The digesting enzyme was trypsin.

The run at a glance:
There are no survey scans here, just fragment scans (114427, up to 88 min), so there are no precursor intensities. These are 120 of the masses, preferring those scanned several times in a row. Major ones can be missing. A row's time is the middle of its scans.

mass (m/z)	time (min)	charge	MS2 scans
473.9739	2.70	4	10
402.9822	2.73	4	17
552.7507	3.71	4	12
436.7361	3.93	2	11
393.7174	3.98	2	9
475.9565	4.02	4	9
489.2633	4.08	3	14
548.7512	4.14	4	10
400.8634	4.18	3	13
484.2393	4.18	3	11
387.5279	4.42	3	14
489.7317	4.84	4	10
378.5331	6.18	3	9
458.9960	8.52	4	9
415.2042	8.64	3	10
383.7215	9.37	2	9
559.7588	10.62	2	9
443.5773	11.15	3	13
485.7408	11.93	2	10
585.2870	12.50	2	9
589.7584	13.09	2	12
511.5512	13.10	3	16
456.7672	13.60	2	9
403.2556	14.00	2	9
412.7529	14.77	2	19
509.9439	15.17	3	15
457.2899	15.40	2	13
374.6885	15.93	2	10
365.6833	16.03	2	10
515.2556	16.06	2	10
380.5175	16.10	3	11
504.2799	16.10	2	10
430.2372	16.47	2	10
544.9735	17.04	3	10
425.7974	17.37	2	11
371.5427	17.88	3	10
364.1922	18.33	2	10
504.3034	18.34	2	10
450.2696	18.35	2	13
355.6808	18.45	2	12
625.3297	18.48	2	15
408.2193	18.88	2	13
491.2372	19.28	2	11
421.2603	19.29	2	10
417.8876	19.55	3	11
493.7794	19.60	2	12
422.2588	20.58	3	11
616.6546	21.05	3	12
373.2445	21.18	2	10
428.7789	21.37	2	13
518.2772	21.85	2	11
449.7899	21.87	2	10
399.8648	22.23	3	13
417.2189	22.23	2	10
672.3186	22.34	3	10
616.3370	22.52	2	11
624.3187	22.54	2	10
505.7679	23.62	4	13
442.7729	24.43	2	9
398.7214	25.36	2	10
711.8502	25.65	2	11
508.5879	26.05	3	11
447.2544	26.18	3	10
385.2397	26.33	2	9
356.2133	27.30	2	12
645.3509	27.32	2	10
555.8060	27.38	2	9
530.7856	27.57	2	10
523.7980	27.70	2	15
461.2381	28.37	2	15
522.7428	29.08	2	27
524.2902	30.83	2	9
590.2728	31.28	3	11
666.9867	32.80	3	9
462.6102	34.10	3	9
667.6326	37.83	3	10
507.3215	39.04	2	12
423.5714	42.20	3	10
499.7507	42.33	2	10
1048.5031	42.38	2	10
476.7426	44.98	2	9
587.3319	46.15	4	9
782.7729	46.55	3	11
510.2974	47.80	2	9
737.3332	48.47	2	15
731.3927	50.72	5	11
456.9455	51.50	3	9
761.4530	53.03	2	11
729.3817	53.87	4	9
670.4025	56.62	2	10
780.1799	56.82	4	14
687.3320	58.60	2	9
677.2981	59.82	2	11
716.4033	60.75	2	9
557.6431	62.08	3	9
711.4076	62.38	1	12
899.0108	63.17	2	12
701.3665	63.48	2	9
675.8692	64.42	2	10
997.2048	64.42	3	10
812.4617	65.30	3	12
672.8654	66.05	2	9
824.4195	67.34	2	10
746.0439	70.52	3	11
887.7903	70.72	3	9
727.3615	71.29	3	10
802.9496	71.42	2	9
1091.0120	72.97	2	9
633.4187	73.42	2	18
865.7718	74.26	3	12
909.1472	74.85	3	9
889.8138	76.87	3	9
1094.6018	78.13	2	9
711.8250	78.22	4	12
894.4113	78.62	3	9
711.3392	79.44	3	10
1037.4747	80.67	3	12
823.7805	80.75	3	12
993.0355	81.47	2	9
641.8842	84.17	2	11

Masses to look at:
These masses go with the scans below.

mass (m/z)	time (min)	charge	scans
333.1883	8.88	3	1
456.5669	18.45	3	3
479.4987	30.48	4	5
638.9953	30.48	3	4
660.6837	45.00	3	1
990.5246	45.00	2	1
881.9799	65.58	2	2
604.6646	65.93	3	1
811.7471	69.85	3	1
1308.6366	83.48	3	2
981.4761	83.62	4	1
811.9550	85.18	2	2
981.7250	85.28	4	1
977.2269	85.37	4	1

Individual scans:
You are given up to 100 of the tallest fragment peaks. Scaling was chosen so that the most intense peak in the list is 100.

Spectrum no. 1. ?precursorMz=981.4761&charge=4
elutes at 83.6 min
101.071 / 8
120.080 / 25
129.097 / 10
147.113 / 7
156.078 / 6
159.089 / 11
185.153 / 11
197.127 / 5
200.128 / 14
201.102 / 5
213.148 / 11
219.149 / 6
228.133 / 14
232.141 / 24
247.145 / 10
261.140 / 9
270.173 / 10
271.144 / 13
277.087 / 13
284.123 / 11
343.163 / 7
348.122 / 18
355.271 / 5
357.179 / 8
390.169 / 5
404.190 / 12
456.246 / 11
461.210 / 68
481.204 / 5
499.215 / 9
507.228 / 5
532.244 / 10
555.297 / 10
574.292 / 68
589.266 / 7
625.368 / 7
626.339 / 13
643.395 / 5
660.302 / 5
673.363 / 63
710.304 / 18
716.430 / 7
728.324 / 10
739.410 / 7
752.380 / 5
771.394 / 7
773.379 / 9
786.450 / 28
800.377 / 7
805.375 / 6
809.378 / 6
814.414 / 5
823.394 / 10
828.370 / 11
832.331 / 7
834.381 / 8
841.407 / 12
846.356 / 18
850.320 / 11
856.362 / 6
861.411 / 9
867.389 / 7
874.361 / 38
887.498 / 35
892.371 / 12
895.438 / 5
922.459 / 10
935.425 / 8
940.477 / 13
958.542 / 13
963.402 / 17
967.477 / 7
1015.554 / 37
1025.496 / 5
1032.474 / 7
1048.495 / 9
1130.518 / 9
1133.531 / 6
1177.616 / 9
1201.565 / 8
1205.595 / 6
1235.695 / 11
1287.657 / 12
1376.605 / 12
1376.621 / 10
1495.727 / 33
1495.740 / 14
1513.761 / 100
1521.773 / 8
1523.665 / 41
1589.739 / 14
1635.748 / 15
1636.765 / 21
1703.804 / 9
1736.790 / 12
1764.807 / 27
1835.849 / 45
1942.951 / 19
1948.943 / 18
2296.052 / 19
Sequence: VFMEQPHYTENFIQAIM[+15.9949]EAIPEGSQGATLVIGGDGR as its M+1 isotope
P(correct): 0.99
Ions assigned: 232.141 (y2), 404.190 (y4), 461.210 (y5), 574.292 (y6), 673.363 (y7), 786.450 (y8), 887.498 (y9), 958.542 (y10), 1015.554 (y11), 1287.657 (y14), 1513.761 (y16), 247.145 (b2), 507.228 (b4), 1032.474 (b8), 1376.605 (b11), 1523.665 (b12), 1636.765 (b13), 1764.807 (b14), 1835.849 (b15), 1948.943 (b16), 1048.495 (b17^2), 2296.052 (b19), 1495.740 (y16-18), 219.149 (a2), 228.133 (internal-IGG), 277.087 (internal-M[+15.9949]E), 284.123 (internal-PEG), 343.163 (internal-IGGD), 348.122 (internal-M[+15.9949]EA), 390.169 (internal-IM[+15.9949]E), 499.215 (internal-PEGSQ), 101.071 (Q immonium), 120.080 (F immonium)

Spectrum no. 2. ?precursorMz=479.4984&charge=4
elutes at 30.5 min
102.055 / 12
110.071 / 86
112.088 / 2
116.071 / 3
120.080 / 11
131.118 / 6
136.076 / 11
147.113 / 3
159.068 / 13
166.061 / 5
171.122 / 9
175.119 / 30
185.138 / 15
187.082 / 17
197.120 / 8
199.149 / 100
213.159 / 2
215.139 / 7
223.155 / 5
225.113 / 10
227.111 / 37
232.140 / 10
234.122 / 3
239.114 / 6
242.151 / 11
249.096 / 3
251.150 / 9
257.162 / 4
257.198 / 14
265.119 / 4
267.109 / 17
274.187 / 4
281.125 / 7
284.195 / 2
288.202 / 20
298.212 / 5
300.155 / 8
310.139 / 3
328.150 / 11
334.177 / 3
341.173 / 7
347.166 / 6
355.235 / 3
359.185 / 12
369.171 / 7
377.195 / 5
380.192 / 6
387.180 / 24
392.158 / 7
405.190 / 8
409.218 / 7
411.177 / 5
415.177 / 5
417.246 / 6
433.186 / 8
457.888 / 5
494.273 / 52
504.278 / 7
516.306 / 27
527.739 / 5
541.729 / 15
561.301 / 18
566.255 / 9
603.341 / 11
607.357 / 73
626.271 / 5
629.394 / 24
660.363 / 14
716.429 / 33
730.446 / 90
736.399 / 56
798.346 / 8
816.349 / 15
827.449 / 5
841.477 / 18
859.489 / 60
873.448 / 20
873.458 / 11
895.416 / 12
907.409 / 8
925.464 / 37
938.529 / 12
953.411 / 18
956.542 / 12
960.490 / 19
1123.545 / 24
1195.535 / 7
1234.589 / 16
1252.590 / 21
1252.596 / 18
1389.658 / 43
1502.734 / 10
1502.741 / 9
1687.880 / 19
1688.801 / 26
Sequence: LIGELHEYSHELGYVR
P(correct): 0.99
Ions assigned: 175.119 (y1), 274.187 (y2), 494.273 (y4), 607.357 (y5), 736.399 (y6), 873.458 (y7), 960.490 (y8), 1123.545 (y9), 1252.596 (y10), 1389.658 (y11), 1502.741 (y12), 1688.801 (y14), 284.195 (b3), 257.162 (y2-17), 1234.589 (y10-18), 300.155 (internal-IGE), 334.177 (internal-LGY), 380.192 (internal-ELH), 102.055 (E immonium), 110.071 (H immonium), 112.088 (R-17 immonium), 136.076 (Y immonium)

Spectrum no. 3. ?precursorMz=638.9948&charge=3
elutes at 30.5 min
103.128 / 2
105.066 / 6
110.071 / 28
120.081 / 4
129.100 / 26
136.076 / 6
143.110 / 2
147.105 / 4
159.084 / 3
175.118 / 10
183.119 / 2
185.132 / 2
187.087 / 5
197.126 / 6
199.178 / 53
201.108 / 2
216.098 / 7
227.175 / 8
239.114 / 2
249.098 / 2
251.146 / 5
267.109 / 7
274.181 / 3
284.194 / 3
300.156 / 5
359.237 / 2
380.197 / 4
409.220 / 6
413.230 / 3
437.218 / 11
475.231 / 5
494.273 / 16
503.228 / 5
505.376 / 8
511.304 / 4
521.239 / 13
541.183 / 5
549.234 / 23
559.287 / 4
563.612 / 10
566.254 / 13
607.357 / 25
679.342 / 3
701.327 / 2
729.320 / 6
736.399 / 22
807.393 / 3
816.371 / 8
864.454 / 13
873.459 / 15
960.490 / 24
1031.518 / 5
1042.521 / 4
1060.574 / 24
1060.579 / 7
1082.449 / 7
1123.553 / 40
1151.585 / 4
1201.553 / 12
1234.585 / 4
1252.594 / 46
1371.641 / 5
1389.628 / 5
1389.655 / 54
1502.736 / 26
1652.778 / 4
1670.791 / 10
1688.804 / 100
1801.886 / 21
The same neutral mass as scan 2, in a different charge state and at about the same time. Shared peaks include scan 2's y6, y7, y8, y9, y10, y11, y12 and y14.
Sequence: LIGELHEYSHELGYVR
P(correct): 0.99
Ions assigned: 175.118 (y1), 494.273 (y4), 607.357 (y5), 736.399 (y6), 873.459 (y7), 960.490 (y8), 1123.553 (y9), 1252.594 (y10), 1389.655 (y11), 1502.736 (y12), 1688.804 (y14), 1801.886 (y15), 227.175 (b2), 284.194 (b3), 1042.521 (b9), 1234.585 (y10-18), 1371.641 (y11-18), 807.393 (y13-18^2), 1670.791 (y14-18), 199.178 (a2), 239.114 (internal-HE-28), 249.098 (internal-HE-18), 267.109 (internal-HE), 300.156 (internal-IGE), 110.071 (H immonium), 136.076 (Y immonium)

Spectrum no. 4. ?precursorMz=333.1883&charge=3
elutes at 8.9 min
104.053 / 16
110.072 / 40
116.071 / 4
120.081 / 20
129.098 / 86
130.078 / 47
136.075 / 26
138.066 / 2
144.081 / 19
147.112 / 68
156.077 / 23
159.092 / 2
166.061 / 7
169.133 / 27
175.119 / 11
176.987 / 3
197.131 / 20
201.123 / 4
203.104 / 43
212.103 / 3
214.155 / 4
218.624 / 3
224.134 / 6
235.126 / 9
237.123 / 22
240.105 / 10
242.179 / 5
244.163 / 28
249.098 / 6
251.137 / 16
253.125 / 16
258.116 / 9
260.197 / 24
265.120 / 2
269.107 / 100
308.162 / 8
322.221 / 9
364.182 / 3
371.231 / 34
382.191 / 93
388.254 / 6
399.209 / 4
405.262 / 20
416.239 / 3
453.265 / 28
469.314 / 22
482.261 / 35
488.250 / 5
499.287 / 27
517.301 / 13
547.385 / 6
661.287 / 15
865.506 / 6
Sequence: MHIVEQLK
P(correct): 0.99
Ions assigned: 147.112 (y1), 260.197 (y2), 388.254 (y3), 517.301 (y4), 269.107 (b2), 382.191 (b3), 371.231 (y3-17), 499.287 (y4-18), 364.182 (b3-18), 104.053 (M immonium), 110.072 (H immonium)

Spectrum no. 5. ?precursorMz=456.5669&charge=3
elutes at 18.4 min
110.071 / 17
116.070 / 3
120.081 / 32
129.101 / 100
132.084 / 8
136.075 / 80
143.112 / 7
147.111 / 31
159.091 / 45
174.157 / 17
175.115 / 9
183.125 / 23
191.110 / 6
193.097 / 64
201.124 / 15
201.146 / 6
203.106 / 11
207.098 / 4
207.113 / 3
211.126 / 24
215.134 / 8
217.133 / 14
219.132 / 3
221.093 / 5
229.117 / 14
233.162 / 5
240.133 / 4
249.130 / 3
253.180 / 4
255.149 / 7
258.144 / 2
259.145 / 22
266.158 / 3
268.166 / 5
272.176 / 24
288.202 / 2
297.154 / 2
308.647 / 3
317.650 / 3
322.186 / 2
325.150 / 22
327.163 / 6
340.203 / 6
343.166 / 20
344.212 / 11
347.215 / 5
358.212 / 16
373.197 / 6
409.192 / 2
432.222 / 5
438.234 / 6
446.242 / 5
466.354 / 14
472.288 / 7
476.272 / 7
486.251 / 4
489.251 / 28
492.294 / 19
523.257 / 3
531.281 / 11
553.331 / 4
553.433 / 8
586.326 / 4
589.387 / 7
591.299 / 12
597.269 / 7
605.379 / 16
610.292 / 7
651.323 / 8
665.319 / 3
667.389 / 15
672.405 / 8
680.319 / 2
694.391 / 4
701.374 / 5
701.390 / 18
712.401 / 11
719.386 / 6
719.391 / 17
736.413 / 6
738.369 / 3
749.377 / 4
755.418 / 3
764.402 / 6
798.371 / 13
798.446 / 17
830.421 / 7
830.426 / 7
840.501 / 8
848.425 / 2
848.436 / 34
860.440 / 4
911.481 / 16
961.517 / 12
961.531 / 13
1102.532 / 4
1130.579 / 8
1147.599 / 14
Sequence: GYWIEKDESLK
P(correct): 0.99
Ions assigned: 147.111 (y1), 476.272 (y4), 591.299 (y5), 719.391 (y6), 848.436 (y7), 961.517 (y8), 1147.599 (y9), 221.093 (b2), 129.101 (y1-18), 701.390 (y6-18), 830.426 (y7-18), 1130.579 (y9-17), 193.097 (a2), 136.075 (Y immonium), 159.091 (W immonium)

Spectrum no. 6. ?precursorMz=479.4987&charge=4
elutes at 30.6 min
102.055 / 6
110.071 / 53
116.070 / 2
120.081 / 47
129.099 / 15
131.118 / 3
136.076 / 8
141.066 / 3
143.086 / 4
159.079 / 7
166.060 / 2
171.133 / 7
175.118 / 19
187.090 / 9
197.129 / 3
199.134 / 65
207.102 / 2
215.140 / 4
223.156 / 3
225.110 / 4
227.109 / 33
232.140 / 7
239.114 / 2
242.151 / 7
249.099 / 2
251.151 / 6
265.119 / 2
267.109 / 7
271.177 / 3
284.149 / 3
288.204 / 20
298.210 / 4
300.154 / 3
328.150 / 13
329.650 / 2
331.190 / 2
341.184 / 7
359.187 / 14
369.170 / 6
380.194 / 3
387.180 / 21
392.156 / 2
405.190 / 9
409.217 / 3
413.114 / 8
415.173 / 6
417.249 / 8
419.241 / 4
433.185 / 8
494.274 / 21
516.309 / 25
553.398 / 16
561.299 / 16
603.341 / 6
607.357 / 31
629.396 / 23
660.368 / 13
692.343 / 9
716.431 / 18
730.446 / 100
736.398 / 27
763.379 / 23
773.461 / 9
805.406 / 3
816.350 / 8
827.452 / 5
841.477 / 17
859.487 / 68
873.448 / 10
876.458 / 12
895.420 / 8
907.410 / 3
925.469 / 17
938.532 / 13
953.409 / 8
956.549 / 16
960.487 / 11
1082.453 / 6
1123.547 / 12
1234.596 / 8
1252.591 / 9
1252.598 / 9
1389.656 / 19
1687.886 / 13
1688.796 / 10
The same precursor as scan 2 and at about the same time. The peaks in common include that scan's y5, y6, y7, y8, y9, y10, y11 and y14.
Sequence: LIGELHEYSHELGYVR
P(correct): 0.99
Ions assigned: 175.118 (y1), 494.274 (y4), 607.357 (y5), 736.398 (y6), 873.448 (y7), 960.487 (y8), 1123.547 (y9), 1252.598 (y10), 1389.656 (y11), 1688.796 (y14), 419.241 (y3-18), 1234.596 (y10-18), 300.154 (internal-IGE), 380.194 (internal-ELH), 102.055 (E immonium), 110.071 (H immonium), 136.076 (Y immonium)

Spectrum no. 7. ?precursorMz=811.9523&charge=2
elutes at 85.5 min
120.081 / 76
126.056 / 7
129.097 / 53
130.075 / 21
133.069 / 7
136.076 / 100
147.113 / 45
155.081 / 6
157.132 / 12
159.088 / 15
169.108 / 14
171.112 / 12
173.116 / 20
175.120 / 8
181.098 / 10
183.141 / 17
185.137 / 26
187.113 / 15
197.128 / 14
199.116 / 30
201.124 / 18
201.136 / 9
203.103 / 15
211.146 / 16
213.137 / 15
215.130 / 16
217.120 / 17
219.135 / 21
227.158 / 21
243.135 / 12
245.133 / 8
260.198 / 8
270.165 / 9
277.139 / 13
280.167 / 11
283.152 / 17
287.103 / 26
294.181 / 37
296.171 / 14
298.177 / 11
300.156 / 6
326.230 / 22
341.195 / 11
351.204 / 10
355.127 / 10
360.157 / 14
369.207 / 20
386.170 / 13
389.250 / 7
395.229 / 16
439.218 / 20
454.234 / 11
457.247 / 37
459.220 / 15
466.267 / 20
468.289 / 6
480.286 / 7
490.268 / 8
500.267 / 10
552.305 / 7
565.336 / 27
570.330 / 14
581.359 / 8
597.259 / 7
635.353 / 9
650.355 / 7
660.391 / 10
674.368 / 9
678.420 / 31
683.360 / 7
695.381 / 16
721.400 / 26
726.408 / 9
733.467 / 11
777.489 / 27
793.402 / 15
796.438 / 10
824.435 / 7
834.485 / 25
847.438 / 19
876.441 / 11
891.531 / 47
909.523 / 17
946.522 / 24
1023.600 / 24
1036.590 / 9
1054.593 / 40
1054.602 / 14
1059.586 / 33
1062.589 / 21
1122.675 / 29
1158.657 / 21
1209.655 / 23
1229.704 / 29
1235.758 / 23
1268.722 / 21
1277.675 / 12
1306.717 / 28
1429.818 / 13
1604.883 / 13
Sequence: LTTPFDLLATNFLR as its M+1 isotope
P(correct): 0.90
Ions assigned: 175.120 (y1), 650.355 (y5), 721.400 (y6), 834.485 (y7), 1062.589 (y9), 1209.655 (y10), 1306.717 (y11), 695.381 (y12-18^2), 197.128 (b2-18), 298.177 (b3-18), 395.229 (b4-18), 120.081 (F immonium)

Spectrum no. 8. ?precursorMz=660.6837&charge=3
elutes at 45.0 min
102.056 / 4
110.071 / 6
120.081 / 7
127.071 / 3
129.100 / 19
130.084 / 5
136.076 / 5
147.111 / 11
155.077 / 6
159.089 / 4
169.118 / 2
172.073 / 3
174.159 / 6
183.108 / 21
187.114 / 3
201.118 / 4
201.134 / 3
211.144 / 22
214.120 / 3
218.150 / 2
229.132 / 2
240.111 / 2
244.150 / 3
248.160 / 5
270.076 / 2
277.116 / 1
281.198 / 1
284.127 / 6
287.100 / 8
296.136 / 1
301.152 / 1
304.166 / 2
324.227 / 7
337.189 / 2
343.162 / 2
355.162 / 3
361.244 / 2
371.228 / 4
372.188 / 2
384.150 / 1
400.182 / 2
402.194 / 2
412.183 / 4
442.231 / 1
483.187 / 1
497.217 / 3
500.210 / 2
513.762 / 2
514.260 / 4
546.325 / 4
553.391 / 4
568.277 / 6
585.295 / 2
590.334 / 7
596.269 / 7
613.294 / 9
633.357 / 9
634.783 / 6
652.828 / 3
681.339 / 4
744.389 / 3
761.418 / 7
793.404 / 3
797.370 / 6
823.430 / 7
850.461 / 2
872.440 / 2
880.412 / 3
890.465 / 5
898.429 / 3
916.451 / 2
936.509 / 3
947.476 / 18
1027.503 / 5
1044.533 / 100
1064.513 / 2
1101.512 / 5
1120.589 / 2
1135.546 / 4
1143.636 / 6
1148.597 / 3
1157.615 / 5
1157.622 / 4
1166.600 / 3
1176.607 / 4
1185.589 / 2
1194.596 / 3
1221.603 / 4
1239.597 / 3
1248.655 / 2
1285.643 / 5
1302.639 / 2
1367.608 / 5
Sequence: GNDINVPLLPGEQSGQLTK
P(correct): 0.99
Ions assigned: 147.111 (y1), 248.160 (y2), 361.244 (y3), 546.325 (y5), 633.357 (y6), 761.418 (y7), 890.465 (y8), 947.476 (y9), 1044.533 (y10), 1157.615 (y11), 172.073 (b2), 287.100 (b3), 400.182 (b4), 613.294 (b6), 823.430 (b8), 936.509 (b9), 130.084 (y1-17), 744.389 (y7-17), 872.440 (y8-18), 1027.503 (y10-17), 513.762 (y10-18^2), 514.260 (y10-17^2), 270.076 (b3-17), 596.269 (b6-17), 372.188 (a4), 585.295 (a6), 211.144 (internal-PL), 214.120 (internal-NV), 324.227 (internal-PLL), 343.162 (internal-NDI), 412.183 (internal-PGEQ), 442.231 (internal-DINV), 102.056 (E immonium)

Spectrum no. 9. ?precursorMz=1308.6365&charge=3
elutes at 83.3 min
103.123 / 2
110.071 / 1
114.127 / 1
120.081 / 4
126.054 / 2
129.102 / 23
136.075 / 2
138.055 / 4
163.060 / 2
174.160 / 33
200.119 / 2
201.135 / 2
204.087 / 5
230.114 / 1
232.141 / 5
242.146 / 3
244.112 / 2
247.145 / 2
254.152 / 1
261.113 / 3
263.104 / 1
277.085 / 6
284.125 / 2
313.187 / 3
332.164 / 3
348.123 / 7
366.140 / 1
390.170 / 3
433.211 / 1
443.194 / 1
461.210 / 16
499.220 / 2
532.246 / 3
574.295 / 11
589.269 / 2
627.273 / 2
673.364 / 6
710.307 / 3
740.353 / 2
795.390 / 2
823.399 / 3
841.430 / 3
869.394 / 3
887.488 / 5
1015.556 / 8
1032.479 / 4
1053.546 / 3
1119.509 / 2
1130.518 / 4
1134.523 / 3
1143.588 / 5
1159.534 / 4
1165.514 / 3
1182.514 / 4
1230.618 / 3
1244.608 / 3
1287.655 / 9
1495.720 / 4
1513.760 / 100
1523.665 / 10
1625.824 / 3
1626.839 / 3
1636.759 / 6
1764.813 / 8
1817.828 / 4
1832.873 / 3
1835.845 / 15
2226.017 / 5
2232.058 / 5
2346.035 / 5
Sequence: VFMEQPHYTENFIQAIM[+15.9949]EAIPEGSQGATLVIGGDGR as its M+2 isotope
P(correct): 0.90
Ions assigned: 232.141 (y2), 461.210 (y5), 574.295 (y6), 673.364 (y7), 887.488 (y9), 1015.556 (y11), 1287.655 (y14), 1513.760 (y16), 1626.839 (y17), 1143.588 (y23^2), 247.145 (b2), 869.394 (b7), 1523.665 (b12), 1636.759 (b13), 1764.813 (b14), 1835.845 (b15), 443.194 (y5-18), 1817.828 (b15-18), 2232.058 (b19-64), 230.114 (internal-GAT), 277.085 (internal-M[+15.9949]E), 284.125 (internal-PEG), 313.187 (internal-IQA), 332.164 (internal-AIM[+15.9949]), 348.123 (internal-M[+15.9949]EA), 390.170 (internal-IM[+15.9949]E), 110.071 (H immonium), 120.081 (F immonium), 136.075 (Y immonium)

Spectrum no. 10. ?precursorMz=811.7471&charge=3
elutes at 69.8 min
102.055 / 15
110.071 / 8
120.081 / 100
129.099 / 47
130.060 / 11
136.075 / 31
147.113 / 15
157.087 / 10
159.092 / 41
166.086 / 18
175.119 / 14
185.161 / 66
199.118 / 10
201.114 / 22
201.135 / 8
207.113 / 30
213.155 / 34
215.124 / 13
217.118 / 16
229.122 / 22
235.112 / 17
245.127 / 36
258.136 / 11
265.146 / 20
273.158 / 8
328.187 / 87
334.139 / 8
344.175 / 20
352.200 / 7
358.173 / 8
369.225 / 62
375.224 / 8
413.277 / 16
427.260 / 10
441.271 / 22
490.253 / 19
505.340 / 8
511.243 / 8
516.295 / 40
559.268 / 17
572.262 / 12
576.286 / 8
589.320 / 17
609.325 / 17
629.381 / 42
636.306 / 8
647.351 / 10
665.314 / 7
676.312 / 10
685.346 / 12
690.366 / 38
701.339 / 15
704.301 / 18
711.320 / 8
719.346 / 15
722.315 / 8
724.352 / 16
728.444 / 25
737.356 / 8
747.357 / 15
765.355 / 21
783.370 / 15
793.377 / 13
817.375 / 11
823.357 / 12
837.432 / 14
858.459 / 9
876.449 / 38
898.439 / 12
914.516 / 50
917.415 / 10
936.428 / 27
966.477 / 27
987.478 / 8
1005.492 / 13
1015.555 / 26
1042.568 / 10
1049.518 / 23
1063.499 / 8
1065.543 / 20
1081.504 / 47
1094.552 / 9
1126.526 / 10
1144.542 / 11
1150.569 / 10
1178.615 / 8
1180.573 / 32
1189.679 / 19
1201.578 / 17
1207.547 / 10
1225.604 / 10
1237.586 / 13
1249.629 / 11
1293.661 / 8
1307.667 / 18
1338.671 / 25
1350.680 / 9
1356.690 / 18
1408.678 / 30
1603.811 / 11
Sequence: unassigned
Seems to contain ions of: GVFPFVYEEGTDSEWTVDVEK, charge 3, m/z 811.71; its peaks: 147.113 (y1), 375.224 (y3), 490.253 (y4), 589.320 (y5), 647.351 (b6), 690.366 (y6), 876.449 (y7), 1005.492 (y8), 1207.547 (y10)

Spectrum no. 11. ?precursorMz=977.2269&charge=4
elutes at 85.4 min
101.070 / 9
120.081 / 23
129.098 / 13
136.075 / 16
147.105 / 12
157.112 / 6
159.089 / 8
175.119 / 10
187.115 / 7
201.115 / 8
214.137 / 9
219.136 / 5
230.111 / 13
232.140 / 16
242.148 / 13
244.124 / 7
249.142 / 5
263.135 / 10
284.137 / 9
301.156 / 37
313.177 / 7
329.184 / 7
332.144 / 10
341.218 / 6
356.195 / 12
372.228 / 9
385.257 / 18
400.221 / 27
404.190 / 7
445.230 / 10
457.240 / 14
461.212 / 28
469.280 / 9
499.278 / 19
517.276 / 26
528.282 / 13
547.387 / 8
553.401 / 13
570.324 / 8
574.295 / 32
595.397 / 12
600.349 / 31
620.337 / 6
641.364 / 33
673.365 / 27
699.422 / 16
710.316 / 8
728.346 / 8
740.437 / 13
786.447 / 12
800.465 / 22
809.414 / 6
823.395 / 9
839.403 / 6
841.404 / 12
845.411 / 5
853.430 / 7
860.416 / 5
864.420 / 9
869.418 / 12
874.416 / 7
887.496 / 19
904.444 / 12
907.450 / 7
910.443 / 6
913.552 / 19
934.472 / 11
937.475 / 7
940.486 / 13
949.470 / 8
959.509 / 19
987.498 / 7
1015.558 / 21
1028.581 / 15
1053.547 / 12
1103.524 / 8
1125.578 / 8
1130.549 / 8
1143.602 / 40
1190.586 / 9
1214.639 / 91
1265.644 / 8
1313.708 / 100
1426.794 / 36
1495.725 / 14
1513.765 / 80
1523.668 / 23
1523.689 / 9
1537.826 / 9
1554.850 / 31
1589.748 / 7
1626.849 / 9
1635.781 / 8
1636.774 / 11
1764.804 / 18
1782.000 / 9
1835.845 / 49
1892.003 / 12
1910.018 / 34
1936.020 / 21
Sequence: VFMEQPHYTENFIQAIMEAIPEGSQGATLVIGGDGR
P(correct): 0.90
Ions assigned: 175.119 (y1), 232.140 (y2), 404.190 (y4), 461.212 (y5), 574.295 (y6), 673.365 (y7), 786.447 (y8), 887.496 (y9), 1015.558 (y11), 1513.765 (y16), 1626.849 (y17), 1523.668 (b12), 1764.804 (b14), 1835.845 (b15), 499.278 (y11-18^2), 101.070 (Q immonium), 120.081 (F immonium), 136.075 (Y immonium)

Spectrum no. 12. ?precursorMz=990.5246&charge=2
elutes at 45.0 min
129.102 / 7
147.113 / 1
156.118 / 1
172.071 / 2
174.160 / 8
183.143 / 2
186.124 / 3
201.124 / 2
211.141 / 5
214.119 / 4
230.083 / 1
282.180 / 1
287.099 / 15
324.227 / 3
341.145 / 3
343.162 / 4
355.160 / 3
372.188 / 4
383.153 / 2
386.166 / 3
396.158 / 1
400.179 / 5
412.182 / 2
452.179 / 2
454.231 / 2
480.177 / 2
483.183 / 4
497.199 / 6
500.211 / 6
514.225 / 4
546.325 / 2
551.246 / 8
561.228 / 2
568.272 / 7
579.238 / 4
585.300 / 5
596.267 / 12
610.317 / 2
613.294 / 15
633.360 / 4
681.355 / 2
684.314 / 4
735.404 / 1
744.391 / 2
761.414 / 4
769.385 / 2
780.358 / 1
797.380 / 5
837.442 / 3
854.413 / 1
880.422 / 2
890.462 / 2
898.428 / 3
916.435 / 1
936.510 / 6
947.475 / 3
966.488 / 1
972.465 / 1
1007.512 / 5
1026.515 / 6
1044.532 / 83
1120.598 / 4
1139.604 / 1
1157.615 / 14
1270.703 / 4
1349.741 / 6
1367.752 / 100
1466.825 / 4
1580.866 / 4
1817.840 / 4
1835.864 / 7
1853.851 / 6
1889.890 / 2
The same neutral mass as scan 8, at another charge and at about the same time. Recurring here: that scan's y1, y5, y6, y7, y8, y9, y10 and y11.
Sequence: GNDINVPLLPGEQSGQLTK
P(correct): 0.99
Ions assigned: 147.113 (y1), 546.325 (y5), 633.360 (y6), 761.414 (y7), 890.462 (y8), 947.475 (y9), 1044.532 (y10), 1157.615 (y11), 1270.703 (y12), 1367.752 (y13), 1466.825 (y14), 1580.866 (y15), 172.071 (b2), 287.099 (b3), 400.179 (b4), 514.225 (b5), 613.294 (b6), 936.510 (b9), 129.102 (y1-18), 744.391 (y7-17), 1026.515 (y10-18), 1139.604 (y11-18), 1349.741 (y13-18), 383.153 (b4-17), 497.199 (b5-17), 596.267 (b6-17), 372.188 (a4), 585.300 (a6), 186.124 (internal-NV-28), 214.119 (internal-NV), 324.227 (internal-PLL), 343.162 (internal-NDI), 412.182 (internal-PGEQ)

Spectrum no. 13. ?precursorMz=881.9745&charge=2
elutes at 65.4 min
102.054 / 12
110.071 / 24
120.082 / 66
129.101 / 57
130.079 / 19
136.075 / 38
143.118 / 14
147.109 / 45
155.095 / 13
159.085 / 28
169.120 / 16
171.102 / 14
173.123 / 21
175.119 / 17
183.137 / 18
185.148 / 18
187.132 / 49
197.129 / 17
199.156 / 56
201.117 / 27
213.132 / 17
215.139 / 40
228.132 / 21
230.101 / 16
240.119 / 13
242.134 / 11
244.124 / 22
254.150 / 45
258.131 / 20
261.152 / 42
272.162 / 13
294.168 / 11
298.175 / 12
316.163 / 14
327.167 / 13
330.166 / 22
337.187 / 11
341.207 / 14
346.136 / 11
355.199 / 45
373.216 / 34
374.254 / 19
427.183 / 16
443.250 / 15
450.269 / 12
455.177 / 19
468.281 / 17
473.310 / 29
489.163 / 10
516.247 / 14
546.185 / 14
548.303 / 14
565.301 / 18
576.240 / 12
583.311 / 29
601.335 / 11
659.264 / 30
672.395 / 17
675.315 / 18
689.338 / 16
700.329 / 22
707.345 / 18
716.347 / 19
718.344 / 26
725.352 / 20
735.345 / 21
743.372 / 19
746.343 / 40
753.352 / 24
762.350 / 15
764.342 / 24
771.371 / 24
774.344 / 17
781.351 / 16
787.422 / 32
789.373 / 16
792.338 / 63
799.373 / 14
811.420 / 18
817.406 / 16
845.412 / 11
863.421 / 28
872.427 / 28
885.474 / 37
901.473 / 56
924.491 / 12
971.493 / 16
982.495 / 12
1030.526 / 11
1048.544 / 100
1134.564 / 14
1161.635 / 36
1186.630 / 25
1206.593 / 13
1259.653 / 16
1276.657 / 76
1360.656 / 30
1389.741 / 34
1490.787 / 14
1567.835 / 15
Sequence: GTLTLDIFNDAQVLNK as its M+1 isotope
P(correct): 0.99
Ions assigned: 261.152 (y2), 473.310 (y4), 672.395 (y6), 787.422 (y7), 901.473 (y8), 1048.544 (y9), 1161.635 (y10), 1276.657 (y11), 1389.741 (y12), 1490.787 (y13), 272.162 (b3), 129.101 (y1-18), 1030.526 (y9-18), 254.150 (b3-18), 355.199 (b4-18), 468.281 (b5-18), 583.311 (b6-18), 330.166 (internal-TLD), 443.250 (internal-LTLD), 120.082 (F immonium)

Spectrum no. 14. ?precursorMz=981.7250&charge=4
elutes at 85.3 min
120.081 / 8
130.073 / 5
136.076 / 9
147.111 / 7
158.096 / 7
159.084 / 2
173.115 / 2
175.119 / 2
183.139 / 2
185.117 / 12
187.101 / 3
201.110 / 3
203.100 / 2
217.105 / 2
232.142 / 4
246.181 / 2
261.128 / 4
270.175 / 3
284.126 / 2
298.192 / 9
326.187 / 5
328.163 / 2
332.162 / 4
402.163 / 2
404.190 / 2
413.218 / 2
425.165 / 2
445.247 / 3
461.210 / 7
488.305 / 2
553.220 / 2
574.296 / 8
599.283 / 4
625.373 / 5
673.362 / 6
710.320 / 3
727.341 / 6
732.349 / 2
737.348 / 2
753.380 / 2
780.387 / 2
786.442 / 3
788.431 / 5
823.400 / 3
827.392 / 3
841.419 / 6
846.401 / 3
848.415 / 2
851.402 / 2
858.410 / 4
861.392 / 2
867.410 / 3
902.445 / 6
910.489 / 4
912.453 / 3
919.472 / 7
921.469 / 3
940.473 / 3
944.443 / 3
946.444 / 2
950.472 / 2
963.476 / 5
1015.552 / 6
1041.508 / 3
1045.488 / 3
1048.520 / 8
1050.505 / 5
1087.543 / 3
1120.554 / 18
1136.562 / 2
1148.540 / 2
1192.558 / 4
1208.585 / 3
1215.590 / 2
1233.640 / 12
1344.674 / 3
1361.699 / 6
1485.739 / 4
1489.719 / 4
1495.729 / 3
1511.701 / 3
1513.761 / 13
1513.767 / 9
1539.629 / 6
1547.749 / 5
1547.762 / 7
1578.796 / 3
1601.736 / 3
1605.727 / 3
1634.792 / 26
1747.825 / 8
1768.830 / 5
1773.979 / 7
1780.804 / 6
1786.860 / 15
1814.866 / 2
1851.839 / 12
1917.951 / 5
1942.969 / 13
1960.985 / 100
Sequence: VFM[+15.9949]EQPHYTENFIQAIMEAIPEGSQGATLVIGGDGR as its M+2 isotope
P(correct): 0.75
Other contenders: VFMEQP[+15.9949]HYTENFIQAIMEAIPEGSQGATLVIGGDGR as its M+2 isotope (prob. 0.10)
Ions assigned for the first candidate: 175.119 (y1), 232.142 (y2), 404.190 (y4), 461.210 (y5), 574.296 (y6), 673.362 (y7), 786.442 (y8), 1015.552 (y11), 1513.761 (y16), 1780.804 (b14), 1851.839 (b15), 120.081 (F immonium), 136.076 (Y immonium)

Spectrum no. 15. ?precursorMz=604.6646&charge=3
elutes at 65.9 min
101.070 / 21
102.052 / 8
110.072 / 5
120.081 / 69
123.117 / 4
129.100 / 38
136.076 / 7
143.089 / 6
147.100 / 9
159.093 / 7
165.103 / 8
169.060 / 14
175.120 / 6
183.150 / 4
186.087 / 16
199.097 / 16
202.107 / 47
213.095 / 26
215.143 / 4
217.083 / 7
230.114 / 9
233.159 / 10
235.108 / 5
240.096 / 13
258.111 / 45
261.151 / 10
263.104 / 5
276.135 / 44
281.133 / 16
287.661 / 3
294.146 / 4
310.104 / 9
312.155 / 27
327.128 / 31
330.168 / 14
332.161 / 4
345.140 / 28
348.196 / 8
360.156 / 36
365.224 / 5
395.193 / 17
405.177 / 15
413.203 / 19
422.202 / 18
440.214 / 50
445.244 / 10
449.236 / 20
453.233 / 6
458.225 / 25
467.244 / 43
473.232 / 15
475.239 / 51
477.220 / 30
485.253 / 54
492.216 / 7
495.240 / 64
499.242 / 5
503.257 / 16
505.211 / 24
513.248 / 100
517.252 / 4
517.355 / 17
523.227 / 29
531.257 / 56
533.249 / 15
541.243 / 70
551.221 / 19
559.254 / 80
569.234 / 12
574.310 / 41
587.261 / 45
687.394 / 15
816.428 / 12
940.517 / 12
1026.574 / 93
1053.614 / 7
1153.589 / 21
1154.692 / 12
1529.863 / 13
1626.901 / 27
Sequence: ANPDFLKPLEIVGGWR
P(correct): 0.99
Ions assigned: 175.120 (y1), 475.239 (y4), 574.310 (y5), 287.661 (y5^2), 687.394 (y6), 816.428 (y7), 1026.574 (y9), 1529.863 (y13), 1626.901 (y14), 186.087 (b2), 169.060 (b2-17), 327.128 (internal-NPD), 360.156 (internal-PDF), 120.081 (F immonium), 159.093 (W immonium)

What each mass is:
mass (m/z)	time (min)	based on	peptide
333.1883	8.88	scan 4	MHIVEQLK
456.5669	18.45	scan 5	GYWIEKDESLK
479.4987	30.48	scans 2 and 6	LIGELHEYSHELGYVR
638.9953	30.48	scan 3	LIGELHEYSHELGYVR
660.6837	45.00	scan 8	GNDINVPLLPGEQSGQLTK
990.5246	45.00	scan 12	GNDINVPLLPGEQSGQLTK
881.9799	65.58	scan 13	GTLTLDIFNDAQVLNK as its M+1 isotope
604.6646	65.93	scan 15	ANPDFLKPLEIVGGWR
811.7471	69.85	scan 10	not assigned
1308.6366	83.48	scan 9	VFMEQPHYTENFIQAIM[+15.9949]EAIPEGSQGATLVIGGDGR as its M+2 isotope
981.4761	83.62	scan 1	VFMEQPHYTENFIQAIM[+15.9949]EAIPEGSQGATLVIGGDGR as its M+1 isotope
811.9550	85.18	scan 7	LTTPFDLLATNFLR as its M+1 isotope
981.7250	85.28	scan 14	VFM[+15.9949]EQPHYTENFIQAIMEAIPEGSQGATLVIGGDGR as its M+2 isotope (site uncertain)
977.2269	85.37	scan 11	VFMEQPHYTENFIQAIMEAIPEGSQGATLVIGGDGR